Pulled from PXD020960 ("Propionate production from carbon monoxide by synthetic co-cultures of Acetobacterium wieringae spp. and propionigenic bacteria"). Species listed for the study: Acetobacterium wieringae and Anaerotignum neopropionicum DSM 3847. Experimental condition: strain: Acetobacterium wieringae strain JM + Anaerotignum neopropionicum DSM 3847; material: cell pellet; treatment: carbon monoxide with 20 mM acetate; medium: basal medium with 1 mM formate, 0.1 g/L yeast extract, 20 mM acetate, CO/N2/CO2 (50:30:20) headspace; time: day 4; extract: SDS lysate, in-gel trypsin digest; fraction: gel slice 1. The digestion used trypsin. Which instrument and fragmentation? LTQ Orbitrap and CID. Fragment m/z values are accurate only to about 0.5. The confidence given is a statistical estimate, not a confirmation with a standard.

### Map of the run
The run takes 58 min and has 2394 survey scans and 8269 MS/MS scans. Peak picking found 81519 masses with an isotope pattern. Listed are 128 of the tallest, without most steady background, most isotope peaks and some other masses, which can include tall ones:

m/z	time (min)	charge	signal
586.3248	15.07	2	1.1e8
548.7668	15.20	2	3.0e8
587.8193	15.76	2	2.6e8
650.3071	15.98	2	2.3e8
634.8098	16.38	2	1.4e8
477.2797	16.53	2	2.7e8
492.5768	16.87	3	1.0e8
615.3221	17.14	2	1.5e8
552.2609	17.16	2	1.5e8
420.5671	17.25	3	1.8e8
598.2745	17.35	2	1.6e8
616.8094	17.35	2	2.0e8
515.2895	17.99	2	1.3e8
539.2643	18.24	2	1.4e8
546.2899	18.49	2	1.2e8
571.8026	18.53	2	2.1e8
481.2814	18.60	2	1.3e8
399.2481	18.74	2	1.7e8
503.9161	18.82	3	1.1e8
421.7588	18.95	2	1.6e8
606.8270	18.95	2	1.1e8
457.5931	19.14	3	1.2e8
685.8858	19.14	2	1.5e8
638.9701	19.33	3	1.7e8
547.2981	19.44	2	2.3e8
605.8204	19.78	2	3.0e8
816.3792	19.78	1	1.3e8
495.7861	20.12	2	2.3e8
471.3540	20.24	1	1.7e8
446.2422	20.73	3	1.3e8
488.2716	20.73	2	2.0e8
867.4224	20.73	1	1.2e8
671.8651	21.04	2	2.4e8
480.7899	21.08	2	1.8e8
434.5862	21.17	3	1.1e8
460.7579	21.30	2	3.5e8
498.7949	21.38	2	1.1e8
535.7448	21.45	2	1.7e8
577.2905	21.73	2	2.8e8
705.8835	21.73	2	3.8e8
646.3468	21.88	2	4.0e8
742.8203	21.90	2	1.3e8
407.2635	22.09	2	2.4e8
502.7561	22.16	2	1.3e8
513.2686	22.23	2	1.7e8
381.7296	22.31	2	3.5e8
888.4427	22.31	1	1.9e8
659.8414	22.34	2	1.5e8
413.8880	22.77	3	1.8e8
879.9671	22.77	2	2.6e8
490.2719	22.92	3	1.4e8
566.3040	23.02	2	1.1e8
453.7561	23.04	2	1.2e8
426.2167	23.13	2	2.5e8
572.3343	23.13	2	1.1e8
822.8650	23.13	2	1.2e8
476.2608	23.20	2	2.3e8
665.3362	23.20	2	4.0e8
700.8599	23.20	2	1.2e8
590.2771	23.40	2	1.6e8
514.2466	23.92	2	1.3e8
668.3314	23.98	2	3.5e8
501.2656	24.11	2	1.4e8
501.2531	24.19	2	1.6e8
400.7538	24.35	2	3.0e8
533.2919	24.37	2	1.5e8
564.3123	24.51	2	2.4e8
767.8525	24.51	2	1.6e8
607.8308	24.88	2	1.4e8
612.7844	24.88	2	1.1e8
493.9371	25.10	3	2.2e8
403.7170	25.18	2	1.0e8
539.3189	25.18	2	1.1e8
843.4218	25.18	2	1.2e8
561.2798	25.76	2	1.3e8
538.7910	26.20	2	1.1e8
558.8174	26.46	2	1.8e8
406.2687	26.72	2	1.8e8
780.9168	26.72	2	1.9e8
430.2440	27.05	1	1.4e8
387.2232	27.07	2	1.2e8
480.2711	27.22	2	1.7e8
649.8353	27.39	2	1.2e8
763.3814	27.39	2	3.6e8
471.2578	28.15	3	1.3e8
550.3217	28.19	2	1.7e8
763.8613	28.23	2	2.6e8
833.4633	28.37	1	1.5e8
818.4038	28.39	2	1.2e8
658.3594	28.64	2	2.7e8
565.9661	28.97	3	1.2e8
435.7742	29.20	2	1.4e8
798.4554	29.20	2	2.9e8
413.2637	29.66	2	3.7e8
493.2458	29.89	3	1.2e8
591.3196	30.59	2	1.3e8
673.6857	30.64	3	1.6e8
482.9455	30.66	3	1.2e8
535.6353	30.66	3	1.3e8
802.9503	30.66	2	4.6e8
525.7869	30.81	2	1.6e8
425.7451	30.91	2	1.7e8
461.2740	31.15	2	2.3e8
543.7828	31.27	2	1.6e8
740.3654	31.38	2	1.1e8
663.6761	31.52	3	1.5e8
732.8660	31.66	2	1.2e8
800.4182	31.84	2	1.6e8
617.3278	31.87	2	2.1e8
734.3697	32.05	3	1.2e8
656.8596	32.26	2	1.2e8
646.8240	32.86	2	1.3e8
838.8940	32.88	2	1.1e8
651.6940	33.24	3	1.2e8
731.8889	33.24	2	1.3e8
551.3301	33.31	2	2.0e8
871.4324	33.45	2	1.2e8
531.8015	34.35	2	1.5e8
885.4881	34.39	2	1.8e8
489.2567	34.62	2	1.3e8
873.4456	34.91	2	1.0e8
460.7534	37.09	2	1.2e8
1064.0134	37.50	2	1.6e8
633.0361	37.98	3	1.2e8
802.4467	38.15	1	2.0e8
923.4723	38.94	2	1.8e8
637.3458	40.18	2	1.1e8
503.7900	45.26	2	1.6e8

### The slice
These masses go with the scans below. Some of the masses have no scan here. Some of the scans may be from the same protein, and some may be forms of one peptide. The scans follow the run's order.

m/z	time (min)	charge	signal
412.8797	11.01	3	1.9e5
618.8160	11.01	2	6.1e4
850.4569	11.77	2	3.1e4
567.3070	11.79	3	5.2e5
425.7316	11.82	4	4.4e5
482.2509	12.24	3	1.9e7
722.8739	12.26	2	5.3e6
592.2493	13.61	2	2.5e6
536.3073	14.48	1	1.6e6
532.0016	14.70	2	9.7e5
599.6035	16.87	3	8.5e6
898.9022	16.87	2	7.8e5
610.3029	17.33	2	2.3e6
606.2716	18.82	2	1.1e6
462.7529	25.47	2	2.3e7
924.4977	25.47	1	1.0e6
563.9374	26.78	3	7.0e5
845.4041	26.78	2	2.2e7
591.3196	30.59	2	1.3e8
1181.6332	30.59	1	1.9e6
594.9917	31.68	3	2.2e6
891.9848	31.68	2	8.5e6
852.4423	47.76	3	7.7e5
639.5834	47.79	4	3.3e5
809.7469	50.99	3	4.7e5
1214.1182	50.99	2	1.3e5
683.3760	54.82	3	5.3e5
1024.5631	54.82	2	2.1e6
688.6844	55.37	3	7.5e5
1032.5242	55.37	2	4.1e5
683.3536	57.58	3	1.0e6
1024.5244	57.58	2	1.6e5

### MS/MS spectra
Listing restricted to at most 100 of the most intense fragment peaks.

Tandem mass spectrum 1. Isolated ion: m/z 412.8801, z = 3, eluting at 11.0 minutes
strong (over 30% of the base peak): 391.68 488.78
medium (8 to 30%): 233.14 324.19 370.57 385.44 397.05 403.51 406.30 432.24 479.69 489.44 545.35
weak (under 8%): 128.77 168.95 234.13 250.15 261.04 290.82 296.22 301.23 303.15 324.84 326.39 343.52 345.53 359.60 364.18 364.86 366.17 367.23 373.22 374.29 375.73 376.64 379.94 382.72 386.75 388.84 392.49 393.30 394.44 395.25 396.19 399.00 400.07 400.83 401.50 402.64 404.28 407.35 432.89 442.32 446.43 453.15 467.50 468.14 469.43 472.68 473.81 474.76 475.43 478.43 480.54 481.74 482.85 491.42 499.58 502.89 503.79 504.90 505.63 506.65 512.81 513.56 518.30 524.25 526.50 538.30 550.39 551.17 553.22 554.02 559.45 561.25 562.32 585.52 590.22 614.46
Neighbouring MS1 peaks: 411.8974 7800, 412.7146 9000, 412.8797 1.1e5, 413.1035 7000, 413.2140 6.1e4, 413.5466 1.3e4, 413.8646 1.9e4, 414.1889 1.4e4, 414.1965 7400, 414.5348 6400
Assignment: M[Oxidation]ILSESKEQR
Est. probability: 0.98
Source protein: Pyruvate, phosphate dikinase (ppdK_1, A0A1F2PIZ1)
Fragment ions: 488.78 = y8 2+, 324.19 = y5 2+, 432.24 = y3, 403.51 = b7 2+, 233.14 = a2, 545.35 = y9 2+, 479.69 = y8-H2O 2+, 303.15 = y2, 261.04 = b2, 374.29 = b3

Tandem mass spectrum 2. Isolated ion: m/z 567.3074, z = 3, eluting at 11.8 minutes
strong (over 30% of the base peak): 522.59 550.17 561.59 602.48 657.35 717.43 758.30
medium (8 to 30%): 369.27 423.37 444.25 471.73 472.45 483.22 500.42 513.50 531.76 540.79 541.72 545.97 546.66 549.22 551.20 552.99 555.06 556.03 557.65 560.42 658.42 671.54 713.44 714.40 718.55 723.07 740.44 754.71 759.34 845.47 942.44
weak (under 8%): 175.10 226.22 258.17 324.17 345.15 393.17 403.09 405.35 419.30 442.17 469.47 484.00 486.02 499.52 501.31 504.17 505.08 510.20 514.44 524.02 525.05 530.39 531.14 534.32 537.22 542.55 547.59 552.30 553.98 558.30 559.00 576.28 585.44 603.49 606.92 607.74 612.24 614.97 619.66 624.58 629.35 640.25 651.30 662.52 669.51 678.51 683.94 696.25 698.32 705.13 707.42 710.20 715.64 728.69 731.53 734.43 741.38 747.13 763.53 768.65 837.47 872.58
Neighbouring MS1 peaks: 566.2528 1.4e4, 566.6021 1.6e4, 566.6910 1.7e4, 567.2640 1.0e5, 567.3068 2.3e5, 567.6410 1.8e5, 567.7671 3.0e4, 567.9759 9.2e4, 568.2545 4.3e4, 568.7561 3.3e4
Assignment: VRTNADTPKDASVAVR
Est. probability: 0.99
Source protein: Pyruvate, phosphate dikinase (ppdK_1, A0A1F2PIZ1)
Fragment ions: 657.35 = b6, 522.59 = y10 2+, 717.43 = y7, 758.30 = b7, 602.48 = y6, 561.59 = precursor-H2O 3+, 550.17 = b10 2+, 471.73 = y9 2+, 740.44 = b7-H2O, 423.37 = y8 2+, 718.55 = y7 isotope, 658.42 = b6 isotope, 845.47 = y8, 513.50 = y10-H2O 2+ or y5-H2O, 444.25 = y4, 723.07 = y14 2+, 759.34 = b7 isotope, 754.71 = b15-H2O 2+, 942.44 = y9, 603.49 = y6 isotope, 175.10 = y1

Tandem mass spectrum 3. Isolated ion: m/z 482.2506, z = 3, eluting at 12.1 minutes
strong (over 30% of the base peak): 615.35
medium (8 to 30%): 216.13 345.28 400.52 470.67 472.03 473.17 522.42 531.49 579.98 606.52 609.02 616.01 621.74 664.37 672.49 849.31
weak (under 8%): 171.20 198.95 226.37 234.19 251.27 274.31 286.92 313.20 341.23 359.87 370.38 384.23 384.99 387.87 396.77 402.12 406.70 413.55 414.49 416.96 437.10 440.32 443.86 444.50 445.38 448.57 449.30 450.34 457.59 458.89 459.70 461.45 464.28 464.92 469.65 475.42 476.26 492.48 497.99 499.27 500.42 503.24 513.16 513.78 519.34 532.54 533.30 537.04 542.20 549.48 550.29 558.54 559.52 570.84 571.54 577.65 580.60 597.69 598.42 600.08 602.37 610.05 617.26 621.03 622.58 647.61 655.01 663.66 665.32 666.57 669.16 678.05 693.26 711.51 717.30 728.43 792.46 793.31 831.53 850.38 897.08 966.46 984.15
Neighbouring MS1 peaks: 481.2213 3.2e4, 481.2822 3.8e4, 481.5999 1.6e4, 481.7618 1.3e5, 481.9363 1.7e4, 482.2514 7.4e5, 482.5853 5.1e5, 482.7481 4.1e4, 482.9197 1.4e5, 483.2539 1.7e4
Against scan 2, the neutral mass is about 255.17 Da lighter. Recurring here: scan 2's y4, y6, y9 2+ and y10 2+.
Assignment: TNADTPKDASVAVR
Est. probability: 0.99
Source protein: Pyruvate, phosphate dikinase (ppdK_1, A0A1F2PIZ1)
Fragment ions: 615.35 = y12 2+, 579.98 = y11 2+, 522.42 = y10 2+, 472.03 = y9 2+, 345.28 = y3, 606.52 = y12-H2O 2+, 216.13 = b2, 531.49 = y5, 672.49 = y13 2+, 444.50 = y4, 274.31 = y2, 602.37 = y6, 445.38 = y4 isotope, 532.54 = y5 isotope

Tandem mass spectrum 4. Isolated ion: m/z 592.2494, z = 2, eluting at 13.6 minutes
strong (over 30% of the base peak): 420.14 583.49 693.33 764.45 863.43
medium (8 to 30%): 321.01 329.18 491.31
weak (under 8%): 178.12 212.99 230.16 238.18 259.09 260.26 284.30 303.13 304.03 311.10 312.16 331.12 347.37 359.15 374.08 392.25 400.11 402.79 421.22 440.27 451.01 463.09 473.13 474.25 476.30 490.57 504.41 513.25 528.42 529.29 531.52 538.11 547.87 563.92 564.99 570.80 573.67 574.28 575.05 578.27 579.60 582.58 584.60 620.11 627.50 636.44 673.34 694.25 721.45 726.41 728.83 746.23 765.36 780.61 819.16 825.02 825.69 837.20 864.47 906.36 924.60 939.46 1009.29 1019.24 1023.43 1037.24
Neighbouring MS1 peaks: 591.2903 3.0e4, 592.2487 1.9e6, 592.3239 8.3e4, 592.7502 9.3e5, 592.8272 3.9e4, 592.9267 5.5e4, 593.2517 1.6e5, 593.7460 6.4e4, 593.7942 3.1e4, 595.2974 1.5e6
Assignment: C[Carbamidomethyl]C[Carbamidomethyl]VAGC[Carbamidomethyl]ESIK
Est. probability: 0.99
Source protein: Pyruvate, phosphate dikinase (ppdK_1, A0A1F2PIZ1)
Fragment ions: 764.45 = y7, 583.49 = precursor-H2O 2+, 863.43 = y8, 693.33 = y6, 420.14 = b3, 321.01 = b2, 329.18 = y3-H2O, 491.31 = b4, 765.36 = y7 isotope, 636.44 = y5, 694.25 = y6 isotope, 837.20 = b7, 392.25 = a3, 1019.24 = b9-H2O, 864.47 = y8 isotope, 1037.24 = b9, 260.26 = y2, 746.23 = y7-H2O, 476.30 = y4, 421.22 = b3 isotope

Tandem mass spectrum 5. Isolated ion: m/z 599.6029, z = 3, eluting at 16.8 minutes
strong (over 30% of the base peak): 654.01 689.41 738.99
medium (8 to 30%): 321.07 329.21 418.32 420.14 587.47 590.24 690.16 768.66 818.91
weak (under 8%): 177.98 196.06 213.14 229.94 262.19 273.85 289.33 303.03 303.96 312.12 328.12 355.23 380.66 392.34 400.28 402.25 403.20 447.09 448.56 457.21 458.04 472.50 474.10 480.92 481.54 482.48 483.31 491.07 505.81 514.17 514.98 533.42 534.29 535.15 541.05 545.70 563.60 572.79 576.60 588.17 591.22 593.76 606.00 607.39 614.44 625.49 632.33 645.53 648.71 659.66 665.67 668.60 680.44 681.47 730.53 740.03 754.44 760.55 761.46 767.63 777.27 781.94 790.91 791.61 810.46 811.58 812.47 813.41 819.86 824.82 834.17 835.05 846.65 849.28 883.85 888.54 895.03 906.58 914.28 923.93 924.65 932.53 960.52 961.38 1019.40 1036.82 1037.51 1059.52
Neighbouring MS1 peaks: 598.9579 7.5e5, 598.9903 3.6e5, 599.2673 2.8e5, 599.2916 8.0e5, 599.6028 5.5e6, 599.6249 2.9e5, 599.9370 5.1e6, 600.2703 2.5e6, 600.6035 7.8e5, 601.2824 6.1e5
Against scan 4, this peptide measures about 613.30 Da heavier. Recurring here: scan 4's b2, b3 and b9.
Assignment: C[Carbamidomethyl]C[Carbamidomethyl]VAGC[Carbamidomethyl]ESIKVDEAAK
Est. probability: 0.99
Source protein: Pyruvate, phosphate dikinase (ppdK_1, A0A1F2PIZ1)
Fragment ions: 738.99 = y14 2+, 689.41 = y13 2+, 654.01 = y12 2+, 420.14 = b3, 818.91 = y15 2+, 321.07 = b2, 418.32 = y4, 632.33 = y6, 760.55 = y7, 625.49 = y11 2+, 480.92 = y9 2+, 960.52 = y9, 1019.40 = b9-H2O, 400.28 = y4-H2O, 303.03 = b2-H2O, 1037.51 = b9, 761.46 = y7 isotope, 961.38 = y9 isotope

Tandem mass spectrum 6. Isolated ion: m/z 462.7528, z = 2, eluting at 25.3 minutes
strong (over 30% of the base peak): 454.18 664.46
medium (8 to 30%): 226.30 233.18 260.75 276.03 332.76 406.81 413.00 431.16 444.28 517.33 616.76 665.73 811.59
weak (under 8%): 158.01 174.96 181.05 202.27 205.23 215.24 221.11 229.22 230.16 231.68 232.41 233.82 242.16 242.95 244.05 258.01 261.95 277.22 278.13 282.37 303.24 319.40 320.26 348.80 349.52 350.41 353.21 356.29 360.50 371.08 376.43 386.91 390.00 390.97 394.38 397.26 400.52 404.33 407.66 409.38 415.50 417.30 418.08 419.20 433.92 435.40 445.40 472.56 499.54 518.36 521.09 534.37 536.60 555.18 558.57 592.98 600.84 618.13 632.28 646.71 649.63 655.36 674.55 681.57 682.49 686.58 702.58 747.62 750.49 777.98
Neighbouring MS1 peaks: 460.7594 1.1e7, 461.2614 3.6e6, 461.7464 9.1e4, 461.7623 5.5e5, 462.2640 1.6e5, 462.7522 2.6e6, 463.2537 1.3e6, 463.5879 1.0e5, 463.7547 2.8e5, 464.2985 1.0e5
Assignment: LFM[Oxidation]LQTR
Est. probability: 0.99
Source protein: Pyruvate, phosphate dikinase (ppdK_1, A0A1F2PIZ1)
Fragment ions: 664.46 = y5, 454.18 = precursor-H2O 2+, 517.33 = y4, 332.76 = y5 2+, 811.59 = y6, 233.18 = a2, 276.03 = y2, 632.28 = b5-NH3, 518.36 = y4 isotope, 750.49 = b6, 404.33 = y3

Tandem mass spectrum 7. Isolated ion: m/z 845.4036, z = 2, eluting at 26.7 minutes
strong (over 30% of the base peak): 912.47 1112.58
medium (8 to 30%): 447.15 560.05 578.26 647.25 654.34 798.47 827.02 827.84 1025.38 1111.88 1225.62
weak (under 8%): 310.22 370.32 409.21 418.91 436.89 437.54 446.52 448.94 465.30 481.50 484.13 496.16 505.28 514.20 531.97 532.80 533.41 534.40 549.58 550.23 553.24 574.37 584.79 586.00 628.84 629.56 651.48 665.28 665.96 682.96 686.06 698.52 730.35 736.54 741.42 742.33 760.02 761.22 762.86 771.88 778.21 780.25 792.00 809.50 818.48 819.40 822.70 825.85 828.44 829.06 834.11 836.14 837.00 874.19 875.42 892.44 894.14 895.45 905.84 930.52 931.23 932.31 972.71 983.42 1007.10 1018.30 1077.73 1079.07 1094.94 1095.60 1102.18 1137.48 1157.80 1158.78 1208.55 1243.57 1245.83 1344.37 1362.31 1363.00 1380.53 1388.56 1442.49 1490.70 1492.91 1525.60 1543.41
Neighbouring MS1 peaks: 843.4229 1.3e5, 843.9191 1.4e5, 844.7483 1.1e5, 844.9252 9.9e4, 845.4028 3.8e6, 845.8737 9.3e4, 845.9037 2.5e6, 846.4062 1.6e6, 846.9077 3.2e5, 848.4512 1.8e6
Assignment: EGDYISLNGSTGSVYK
Est. probability: 0.99
Source protein: Pyruvate, phosphate dikinase (ppdK_1, A0A1F2PIZ1)
Fragment ions: 1112.58 = y11, 912.47 = y9, 798.47 = y8, 1025.38 = y10, 1225.62 = y12, 578.26 = b5, 654.34 = y6, 647.25 = b6-H2O, 447.15 = b4-H2O, 1095.60 = y11-NH3, 895.45 = y9-NH3, 550.23 = a5, 553.24 = y5, 778.21 = b7, 875.42 = b8-NH3, 741.42 = y7, 310.22 = y2, 465.30 = b4, 892.44 = b8, 1137.48 = b11, 1525.60 = b15-H2O, 496.16 = y4, 1380.53 = b14, 409.21 = y3

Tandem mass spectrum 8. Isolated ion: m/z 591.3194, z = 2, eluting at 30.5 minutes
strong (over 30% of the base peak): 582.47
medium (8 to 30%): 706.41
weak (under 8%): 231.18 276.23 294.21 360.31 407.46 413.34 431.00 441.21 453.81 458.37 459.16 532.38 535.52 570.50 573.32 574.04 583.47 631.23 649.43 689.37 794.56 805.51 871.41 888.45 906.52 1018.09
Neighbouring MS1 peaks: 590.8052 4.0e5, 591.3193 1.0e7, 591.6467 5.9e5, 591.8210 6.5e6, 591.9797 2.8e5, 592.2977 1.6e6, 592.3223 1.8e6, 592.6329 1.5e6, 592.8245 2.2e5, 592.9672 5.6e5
Assignment: QFTVGNQIFK
Est. probability: 0.99
Source protein: Pyruvate, phosphate dikinase (ppdK_1, A0A1F2PIZ1)
Fragment ions: 582.47 = precursor-H2O 2+, 706.41 = y6, 906.52 = y8, 805.51 = y7, 871.41 = b8-NH3, 459.16 = b4-NH3, 294.21 = y2, 360.31 = b3-NH3

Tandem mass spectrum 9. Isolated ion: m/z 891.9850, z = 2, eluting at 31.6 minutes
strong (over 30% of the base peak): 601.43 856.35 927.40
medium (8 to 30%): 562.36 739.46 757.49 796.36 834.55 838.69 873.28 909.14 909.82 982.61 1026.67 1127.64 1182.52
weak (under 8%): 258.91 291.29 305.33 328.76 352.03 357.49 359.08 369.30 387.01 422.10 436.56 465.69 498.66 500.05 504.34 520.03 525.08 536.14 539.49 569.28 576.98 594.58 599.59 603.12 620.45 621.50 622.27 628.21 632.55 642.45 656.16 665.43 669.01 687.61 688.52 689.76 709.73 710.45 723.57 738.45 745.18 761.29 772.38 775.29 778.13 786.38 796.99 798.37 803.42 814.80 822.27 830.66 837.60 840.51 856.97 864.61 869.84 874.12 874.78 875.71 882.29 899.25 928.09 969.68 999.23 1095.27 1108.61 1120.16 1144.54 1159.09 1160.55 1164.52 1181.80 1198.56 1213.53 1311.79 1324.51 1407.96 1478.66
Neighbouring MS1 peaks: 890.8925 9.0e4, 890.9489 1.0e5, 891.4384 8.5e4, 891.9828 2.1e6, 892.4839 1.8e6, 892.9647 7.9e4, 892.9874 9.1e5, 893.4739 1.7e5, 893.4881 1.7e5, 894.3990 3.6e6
Assignment: SAAELLATGLPASPGAATGK
Est. probability: 0.99
Source protein: Pyruvate, phosphate dikinase (ppdK_1, A0A1F2PIZ1)
Fragment ions: 856.35 = y10, 927.40 = b10, 601.43 = y7, 1127.64 = y13, 796.36 = b9-H2O, 757.49 = b8, 838.69 = y10-H2O, 739.46 = b8-H2O, 1182.52 = b13, 1026.67 = y12, 688.52 = y8, 1181.80 = y14-NH3, 305.33 = y3, 969.68 = y11, 1478.66 = b17

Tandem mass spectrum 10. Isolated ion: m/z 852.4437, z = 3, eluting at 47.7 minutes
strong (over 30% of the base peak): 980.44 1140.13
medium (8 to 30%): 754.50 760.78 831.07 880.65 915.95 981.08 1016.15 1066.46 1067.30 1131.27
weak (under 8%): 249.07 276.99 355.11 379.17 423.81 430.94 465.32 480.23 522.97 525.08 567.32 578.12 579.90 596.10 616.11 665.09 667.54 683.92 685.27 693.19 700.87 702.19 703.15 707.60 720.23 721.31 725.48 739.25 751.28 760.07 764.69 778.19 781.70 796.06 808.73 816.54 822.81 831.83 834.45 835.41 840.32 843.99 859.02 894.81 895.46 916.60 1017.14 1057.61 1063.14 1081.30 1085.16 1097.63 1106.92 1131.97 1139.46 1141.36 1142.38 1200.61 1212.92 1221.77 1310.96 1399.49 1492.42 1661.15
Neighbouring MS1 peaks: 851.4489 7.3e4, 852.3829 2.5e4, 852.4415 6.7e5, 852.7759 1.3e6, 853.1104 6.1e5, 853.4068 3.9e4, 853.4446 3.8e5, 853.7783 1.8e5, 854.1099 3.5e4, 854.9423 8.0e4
Assignment: IYFTAEAVC[Carbamidomethyl]TAVANGEETLLVRK
Est. probability: 0.99
Source protein: Pyruvate, phosphate dikinase (ppdK_1, A0A1F2PIZ1)
Fragment ions: 1140.13 = y21 2+, 980.44 = y18 2+, 880.65 = y16 2+, 1066.46 = y20 2+, 1016.15 = y19 2+, 831.07 = y15 2+, 915.95 = y17 2+, 754.50 = y21-H2O 3+, 1131.27 = y21-H2O 2+, 760.78 = y21 3+, 796.06 = b7, 778.19 = b7-H2O, 895.46 = b8, 725.48 = b6, 525.08 = b4, 579.90 = y10 2+, 700.87 = y13 2+, 1221.77 = y22 2+, 276.99 = b2, 596.10 = b5, 751.28 = y14 2+, 665.09 = y12 2+

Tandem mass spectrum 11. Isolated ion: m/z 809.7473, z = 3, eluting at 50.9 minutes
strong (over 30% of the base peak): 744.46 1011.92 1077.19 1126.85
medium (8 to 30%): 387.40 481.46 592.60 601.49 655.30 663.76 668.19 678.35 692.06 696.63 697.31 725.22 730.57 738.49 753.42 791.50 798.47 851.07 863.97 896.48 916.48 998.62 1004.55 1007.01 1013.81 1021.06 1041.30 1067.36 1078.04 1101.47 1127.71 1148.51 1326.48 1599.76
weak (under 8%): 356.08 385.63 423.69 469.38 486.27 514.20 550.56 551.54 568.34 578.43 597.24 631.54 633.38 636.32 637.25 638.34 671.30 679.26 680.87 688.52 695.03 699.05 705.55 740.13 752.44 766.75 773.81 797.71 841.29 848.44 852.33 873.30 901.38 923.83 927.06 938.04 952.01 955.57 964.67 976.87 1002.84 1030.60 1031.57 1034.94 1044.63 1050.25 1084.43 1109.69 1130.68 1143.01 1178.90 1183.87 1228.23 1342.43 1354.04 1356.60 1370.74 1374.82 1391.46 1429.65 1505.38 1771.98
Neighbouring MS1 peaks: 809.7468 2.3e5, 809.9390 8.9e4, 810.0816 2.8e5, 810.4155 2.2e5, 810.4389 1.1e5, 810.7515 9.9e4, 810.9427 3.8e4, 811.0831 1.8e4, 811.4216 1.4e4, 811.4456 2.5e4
Assignment: IYFTAEAVC[Carbamidomethyl]TAVANGEETLLVR
Est. probability: 0.99
Source protein: Pyruvate, phosphate dikinase (ppdK_1, A0A1F2PIZ1)
Fragment ions: 1126.85 = b21 2+, 1077.19 = b20 2+, 1011.92 = b19-H2O 2+, 916.48 = y8 or y17 2+, 387.40 = y3, 663.76 = b12 2+, 678.35 = y13-NH3 2+ or y13-H2O 2+, 1326.48 = b12, 601.49 = y5, 1021.06 = b19 2+, 697.31 = a6, 725.22 = b6, 1101.47 = y10, 730.57 = y6, 1030.60 = y9, 964.67 = b18 2+, 1031.57 = y9 isotope, 636.32 = y12 2+, 952.01 = y18 2+

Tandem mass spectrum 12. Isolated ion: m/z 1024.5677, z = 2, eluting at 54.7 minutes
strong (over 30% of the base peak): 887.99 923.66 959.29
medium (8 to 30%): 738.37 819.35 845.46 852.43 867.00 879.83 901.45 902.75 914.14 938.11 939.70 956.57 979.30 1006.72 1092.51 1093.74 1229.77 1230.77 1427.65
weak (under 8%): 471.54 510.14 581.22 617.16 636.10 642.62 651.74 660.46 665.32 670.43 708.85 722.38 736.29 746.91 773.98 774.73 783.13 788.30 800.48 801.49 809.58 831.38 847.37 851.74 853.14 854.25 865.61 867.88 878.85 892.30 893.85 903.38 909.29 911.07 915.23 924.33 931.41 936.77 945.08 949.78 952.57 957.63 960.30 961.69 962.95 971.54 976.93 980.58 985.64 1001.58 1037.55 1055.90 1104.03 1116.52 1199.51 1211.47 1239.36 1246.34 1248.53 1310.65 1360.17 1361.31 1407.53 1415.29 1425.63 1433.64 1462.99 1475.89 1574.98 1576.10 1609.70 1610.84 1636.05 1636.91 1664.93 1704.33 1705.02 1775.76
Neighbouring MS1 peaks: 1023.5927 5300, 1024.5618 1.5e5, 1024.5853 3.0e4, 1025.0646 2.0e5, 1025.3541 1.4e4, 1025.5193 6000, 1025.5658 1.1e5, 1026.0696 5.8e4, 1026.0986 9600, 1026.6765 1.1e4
Assignment: LDPIALDQLLHPTFEAAAL
Est. probability: 0.90
Source protein: Pyruvate, phosphate dikinase (ppdK_1, A0A1F2PIZ1)
Fragment ions: 959.29 = b18 2+ or y18-H2O 2+, 923.66 = b17 2+, 887.99 = b16 2+, 956.57 = y9, 1092.51 = b10, 1229.77 = b11, 738.37 = b7, 852.43 = b15 2+, 1427.65 = b13, 979.30 = b9, 1230.77 = b11 isotope, 901.45 = y17-H2O 2+, 819.35 = y8, 1609.70 = y15, 1425.63 = y13, 1310.65 = y12, 957.63 = y9 isotope, 510.14 = b5, 1610.84 = y15 isotope, 722.38 = y7

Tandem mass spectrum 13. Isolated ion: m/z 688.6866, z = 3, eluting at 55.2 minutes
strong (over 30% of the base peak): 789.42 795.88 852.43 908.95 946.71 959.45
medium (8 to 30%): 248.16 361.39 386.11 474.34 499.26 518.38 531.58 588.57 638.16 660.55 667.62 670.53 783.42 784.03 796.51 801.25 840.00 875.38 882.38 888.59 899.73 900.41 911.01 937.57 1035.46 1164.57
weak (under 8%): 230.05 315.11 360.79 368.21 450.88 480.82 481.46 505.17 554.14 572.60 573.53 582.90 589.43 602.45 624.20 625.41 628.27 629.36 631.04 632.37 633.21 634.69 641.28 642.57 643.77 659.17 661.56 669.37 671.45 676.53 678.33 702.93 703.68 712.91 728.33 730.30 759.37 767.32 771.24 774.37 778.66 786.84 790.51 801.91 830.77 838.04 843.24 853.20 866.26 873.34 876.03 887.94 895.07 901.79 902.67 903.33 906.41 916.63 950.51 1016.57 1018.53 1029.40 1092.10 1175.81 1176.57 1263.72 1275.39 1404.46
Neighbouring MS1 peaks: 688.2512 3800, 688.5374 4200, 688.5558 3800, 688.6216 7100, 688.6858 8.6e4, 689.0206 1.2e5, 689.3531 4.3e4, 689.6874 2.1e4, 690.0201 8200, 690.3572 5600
Assignment: TAAAAIC[Carbamidomethyl]AAVEM[Oxidation]VEEGLITK
Est. probability: 0.99
Source protein: Pyruvate, phosphate dikinase (ppdK_1, A0A1F2PIZ1)
Fragment ions: 908.95 = b18 2+, 852.43 = b17 2+, 946.71 = y18 2+, 959.45 = b19 2+, 795.88 = b16 2+, 789.42 = y7, 840.00 = y15 2+, 783.42 = y14 2+ or b9-H2O, 900.41 = b10, 248.16 = y2, 499.26 = b6, 801.25 = b9, 531.58 = y5, 474.34 = y4, 660.55 = y6, 888.59 = y8, 667.62 = y12 2+, 911.01 = y17 2+, 937.57 = y18-H2O 2+, 875.38 = y16 2+, 361.39 = y3, 1164.57 = y10, 882.38 = b10-H2O, 1035.46 = y9, 518.38 = y9 2+, 638.16 = b13 2+, 386.11 = b5, 588.57 = b12 2+, 582.90 = y10 2+, 1029.40 = b11, 1176.57 = b12, 790.51 = y7 isotope, 632.37 = y11 2+, 368.21 = b5-H2O, 641.28 = b7-H2O, 730.30 = b8, 661.56 = y6 isotope, 1263.72 = y11, 315.11 = b4, 1018.53 = y9-NH3

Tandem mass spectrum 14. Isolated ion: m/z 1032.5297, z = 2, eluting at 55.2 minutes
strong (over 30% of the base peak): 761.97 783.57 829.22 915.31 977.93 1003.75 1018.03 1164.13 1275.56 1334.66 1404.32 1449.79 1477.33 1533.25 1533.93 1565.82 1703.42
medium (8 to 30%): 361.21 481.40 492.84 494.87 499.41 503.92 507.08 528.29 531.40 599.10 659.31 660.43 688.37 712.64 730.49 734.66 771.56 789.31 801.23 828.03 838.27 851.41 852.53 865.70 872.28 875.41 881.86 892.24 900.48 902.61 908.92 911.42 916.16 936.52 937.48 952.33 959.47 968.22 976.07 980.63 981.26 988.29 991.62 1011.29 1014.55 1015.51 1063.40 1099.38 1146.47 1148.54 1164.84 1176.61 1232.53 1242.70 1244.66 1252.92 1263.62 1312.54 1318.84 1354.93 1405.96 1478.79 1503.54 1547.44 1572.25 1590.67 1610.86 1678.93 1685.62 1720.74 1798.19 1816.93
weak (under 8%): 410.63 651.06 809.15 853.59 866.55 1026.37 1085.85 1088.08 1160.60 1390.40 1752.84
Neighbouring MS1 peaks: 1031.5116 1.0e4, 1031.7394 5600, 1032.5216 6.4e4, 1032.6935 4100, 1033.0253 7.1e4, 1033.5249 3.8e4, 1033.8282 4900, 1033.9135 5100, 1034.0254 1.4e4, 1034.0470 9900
Same neutral mass as scan 13, at another charge and at about the same time. The peaks in common include that scan's b9, b10, b12, y3, y5, y7, y11 and y16 2+.
Assignment: TAAAAIC[Carbamidomethyl]AAVEM[Oxidation]VEEGLITK
Est. probability: 0.90
Source protein: Pyruvate, phosphate dikinase (ppdK_1, A0A1F2PIZ1)
Fragment ions: 1565.82 = y14, 1334.66 = y12, 1275.56 = b13, 783.57 = y14 2+, 1685.62 = b17-H2O, 1263.62 = y11, 789.31 = y7, 659.31 = b7, 1590.67 = b16, 1816.93 = b18, 900.48 = b10, 361.21 = y3, 1678.93 = y15, 875.41 = y16 2+, 1176.61 = b12, 730.49 = b8, 499.41 = b6, 801.23 = b9, 531.40 = y5

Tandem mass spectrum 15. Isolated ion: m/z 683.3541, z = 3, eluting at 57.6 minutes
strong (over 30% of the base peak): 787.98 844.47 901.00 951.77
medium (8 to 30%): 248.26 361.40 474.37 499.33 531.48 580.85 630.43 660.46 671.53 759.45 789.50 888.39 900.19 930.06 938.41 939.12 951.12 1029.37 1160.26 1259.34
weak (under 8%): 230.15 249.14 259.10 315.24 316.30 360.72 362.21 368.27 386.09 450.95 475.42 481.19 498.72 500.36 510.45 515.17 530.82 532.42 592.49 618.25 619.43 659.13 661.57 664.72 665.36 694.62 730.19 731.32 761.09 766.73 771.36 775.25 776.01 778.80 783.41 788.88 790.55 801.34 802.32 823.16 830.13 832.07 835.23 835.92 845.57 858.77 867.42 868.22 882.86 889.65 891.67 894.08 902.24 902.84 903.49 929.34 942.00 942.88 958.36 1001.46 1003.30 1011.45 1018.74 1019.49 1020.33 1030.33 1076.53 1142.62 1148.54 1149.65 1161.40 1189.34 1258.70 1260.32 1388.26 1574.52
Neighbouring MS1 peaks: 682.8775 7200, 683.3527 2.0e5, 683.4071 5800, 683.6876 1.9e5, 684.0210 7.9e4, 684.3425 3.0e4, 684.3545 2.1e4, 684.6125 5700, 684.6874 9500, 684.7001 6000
Compared with scan 13, the neutral mass is about 16.00 Da lighter. The peaks in common include that scan's b11, y2, y3, y4, y5, y6, y7 and y8. Moved by the same mass, divided by the ion's charge: that scan's b12 2+ to 580.85, b13 2+ to 630.43, b16 2+ to 787.98, b17 2+ to 844.47, b18 2+ to 901.00.
Assignment: TAAAAIC[Carbamidomethyl]AAVEMVEEGLITK
Est. probability: 0.99
Source protein: Pyruvate, phosphate dikinase (ppdK_1, A0A1F2PIZ1)
Fragment ions: 901.00 = b18 2+, 844.47 = b17 2+, 787.98 = b16 2+, 951.77 = b19 2+, 1029.37 = b11, 789.50 = y7, 531.48 = y5, 630.43 = b13 2+, 759.45 = b15 2+, 361.40 = y3, 938.41 = y18 2+, 660.46 = y6, 474.37 = y4, 248.26 = y2, 888.39 = y8, 499.33 = b6, 580.85 = b12 2+, 1019.49 = y9, 832.07 = y15 2+, 790.55 = y7 isotope, 801.34 = b9, 1030.33 = b11 isotope, 867.42 = y16 2+, 730.19 = b8, 1148.54 = y10, 386.09 = b5, 1020.33 = y9 isotope, 450.95 = b10 2+, 532.42 = y5 isotope, 510.45 = y9 2+, 783.41 = b9-H2O, 362.21 = y3 isotope, 661.57 = y6 isotope, 771.36 = y7-H2O, 802.32 = b9 isotope, 731.32 = b8 isotope, 315.24 = b4, 1149.65 = y10 isotope, 475.42 = y4 isotope, 500.36 = b6 isotope

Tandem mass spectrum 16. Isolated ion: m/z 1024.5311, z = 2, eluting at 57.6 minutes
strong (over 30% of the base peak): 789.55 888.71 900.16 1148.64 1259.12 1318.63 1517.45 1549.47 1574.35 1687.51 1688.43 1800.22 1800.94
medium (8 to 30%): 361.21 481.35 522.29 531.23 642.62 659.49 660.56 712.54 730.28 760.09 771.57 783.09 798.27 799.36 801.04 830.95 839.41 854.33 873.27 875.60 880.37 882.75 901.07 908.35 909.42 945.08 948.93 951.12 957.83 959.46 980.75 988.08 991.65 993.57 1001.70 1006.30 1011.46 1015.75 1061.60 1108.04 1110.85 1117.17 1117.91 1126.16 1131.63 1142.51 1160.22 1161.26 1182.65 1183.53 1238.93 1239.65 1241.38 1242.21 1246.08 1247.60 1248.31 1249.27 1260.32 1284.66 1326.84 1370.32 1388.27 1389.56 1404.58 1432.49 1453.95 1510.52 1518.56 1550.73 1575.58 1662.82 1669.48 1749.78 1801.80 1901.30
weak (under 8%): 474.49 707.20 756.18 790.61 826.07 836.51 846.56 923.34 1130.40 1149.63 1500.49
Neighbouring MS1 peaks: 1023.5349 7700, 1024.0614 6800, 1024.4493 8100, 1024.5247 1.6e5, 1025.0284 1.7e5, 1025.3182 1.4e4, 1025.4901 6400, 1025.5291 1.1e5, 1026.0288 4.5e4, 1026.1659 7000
Same neutral mass as scan 15, at another charge and at about the same time. The peaks in common include that scan's b8, b9, y3, y5, y7 and y10.
Assignment: TAAAAIC[Carbamidomethyl]AAVEMVEEGLITK
Est. probability: 0.99
Source protein: Pyruvate, phosphate dikinase (ppdK_1, A0A1F2PIZ1)
Fragment ions: 1148.64 = y10, 1687.51 = b17, 789.55 = y7, 900.16 = b10, 1318.63 = y12, 1517.45 = b15, 1549.47 = y14, 1574.35 = b16, 1800.94 = b18, 1688.43 = b17 isotope, 1662.82 = y15, 1241.38 = b13-H2O, 531.23 = y5, 1801.80 = b18 isotope, 1160.22 = b12, 1389.56 = y13, 1247.60 = y11, 783.09 = b9-H2O, 1518.56 = b15 isotope, 1011.46 = b11-H2O, 901.07 = b10 isotope, 1161.26 = b12 isotope, 1142.51 = b12-H2O, 801.04 = b9, 361.21 = y3, 1242.21 = b13-H2O isotope, 730.28 = b8, 790.61 = y7 isotope, 1130.40 = y10-H2O, 1500.49 = b15-NH3, 1149.63 = y10 isotope

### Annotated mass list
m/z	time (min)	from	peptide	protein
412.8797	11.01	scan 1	M[Oxidation]ILSESKEQR	Pyruvate, phosphate dikinase (A0A1F2PIZ1)
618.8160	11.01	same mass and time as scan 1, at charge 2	M[Oxidation]ILSESKEQR	Pyruvate, phosphate dikinase (A0A1F2PIZ1)
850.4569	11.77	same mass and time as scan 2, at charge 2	VRTNADTPKDASVAVR	Pyruvate, phosphate dikinase (A0A1F2PIZ1)
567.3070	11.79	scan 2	VRTNADTPKDASVAVR	Pyruvate, phosphate dikinase (A0A1F2PIZ1)
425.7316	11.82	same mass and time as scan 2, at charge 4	VRTNADTPKDASVAVR	Pyruvate, phosphate dikinase (A0A1F2PIZ1)
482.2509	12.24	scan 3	TNADTPKDASVAVR	Pyruvate, phosphate dikinase (A0A1F2PIZ1)
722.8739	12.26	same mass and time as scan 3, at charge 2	TNADTPKDASVAVR	Pyruvate, phosphate dikinase (A0A1F2PIZ1)
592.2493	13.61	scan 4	C[Carbamidomethyl]C[Carbamidomethyl]VAGC[Carbamidomethyl]ESIK	Pyruvate, phosphate dikinase (A0A1F2PIZ1)
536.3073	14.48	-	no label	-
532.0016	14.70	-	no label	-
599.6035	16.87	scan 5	C[Carbamidomethyl]C[Carbamidomethyl]VAGC[Carbamidomethyl]ESIKVDEAAK	Pyruvate, phosphate dikinase (A0A1F2PIZ1)
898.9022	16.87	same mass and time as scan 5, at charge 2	C[Carbamidomethyl]C[Carbamidomethyl]VAGC[Carbamidomethyl]ESIKVDEAAK	Pyruvate, phosphate dikinase (A0A1F2PIZ1)
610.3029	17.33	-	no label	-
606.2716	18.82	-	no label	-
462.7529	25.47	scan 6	LFM[Oxidation]LQTR	Pyruvate, phosphate dikinase (A0A1F2PIZ1)
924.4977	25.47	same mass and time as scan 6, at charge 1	LFM[Oxidation]LQTR	Pyruvate, phosphate dikinase (A0A1F2PIZ1)
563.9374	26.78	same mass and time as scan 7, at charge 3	EGDYISLNGSTGSVYK	Pyruvate, phosphate dikinase (A0A1F2PIZ1)
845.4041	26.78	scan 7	EGDYISLNGSTGSVYK	Pyruvate, phosphate dikinase (A0A1F2PIZ1)
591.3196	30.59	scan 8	QFTVGNQIFK	Pyruvate, phosphate dikinase (A0A1F2PIZ1)
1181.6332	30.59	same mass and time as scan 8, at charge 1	QFTVGNQIFK	Pyruvate, phosphate dikinase (A0A1F2PIZ1)
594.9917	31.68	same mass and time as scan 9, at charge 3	SAAELLATGLPASPGAATGK	Pyruvate, phosphate dikinase (A0A1F2PIZ1)
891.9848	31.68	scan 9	SAAELLATGLPASPGAATGK	Pyruvate, phosphate dikinase (A0A1F2PIZ1)
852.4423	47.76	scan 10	IYFTAEAVC[Carbamidomethyl]TAVANGEETLLVRK	Pyruvate, phosphate dikinase (A0A1F2PIZ1)
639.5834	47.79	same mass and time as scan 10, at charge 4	IYFTAEAVC[Carbamidomethyl]TAVANGEETLLVRK	Pyruvate, phosphate dikinase (A0A1F2PIZ1)
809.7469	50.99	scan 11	IYFTAEAVC[Carbamidomethyl]TAVANGEETLLVR	Pyruvate, phosphate dikinase (A0A1F2PIZ1)
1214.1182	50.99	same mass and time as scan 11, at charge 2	IYFTAEAVC[Carbamidomethyl]TAVANGEETLLVR	Pyruvate, phosphate dikinase (A0A1F2PIZ1)
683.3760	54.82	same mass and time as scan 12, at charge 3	LDPIALDQLLHPTFEAAAL	Pyruvate, phosphate dikinase (A0A1F2PIZ1)
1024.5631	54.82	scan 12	LDPIALDQLLHPTFEAAAL	Pyruvate, phosphate dikinase (A0A1F2PIZ1)
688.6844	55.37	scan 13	TAAAAIC[Carbamidomethyl]AAVEM[Oxidation]VEEGLITK	Pyruvate, phosphate dikinase (A0A1F2PIZ1)
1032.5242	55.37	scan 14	TAAAAIC[Carbamidomethyl]AAVEM[Oxidation]VEEGLITK	Pyruvate, phosphate dikinase (A0A1F2PIZ1)
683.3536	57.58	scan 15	TAAAAIC[Carbamidomethyl]AAVEMVEEGLITK	Pyruvate, phosphate dikinase (A0A1F2PIZ1)
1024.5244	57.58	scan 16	TAAAAIC[Carbamidomethyl]AAVEMVEEGLITK	Pyruvate, phosphate dikinase (A0A1F2PIZ1)

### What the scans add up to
- Scans 1, 2, 3, 4, 5, 6, 7, 8, 9, 10, 11, 12, 13, 14, 15 and 16: 13 peptides of Pyruvate, phosphate dikinase (ppdK_1, A0A1F2PIZ1). These scans cover residues 331-337, 342-361, 368-429, 466-507, 536-551 and 578-587 of its 881 residues.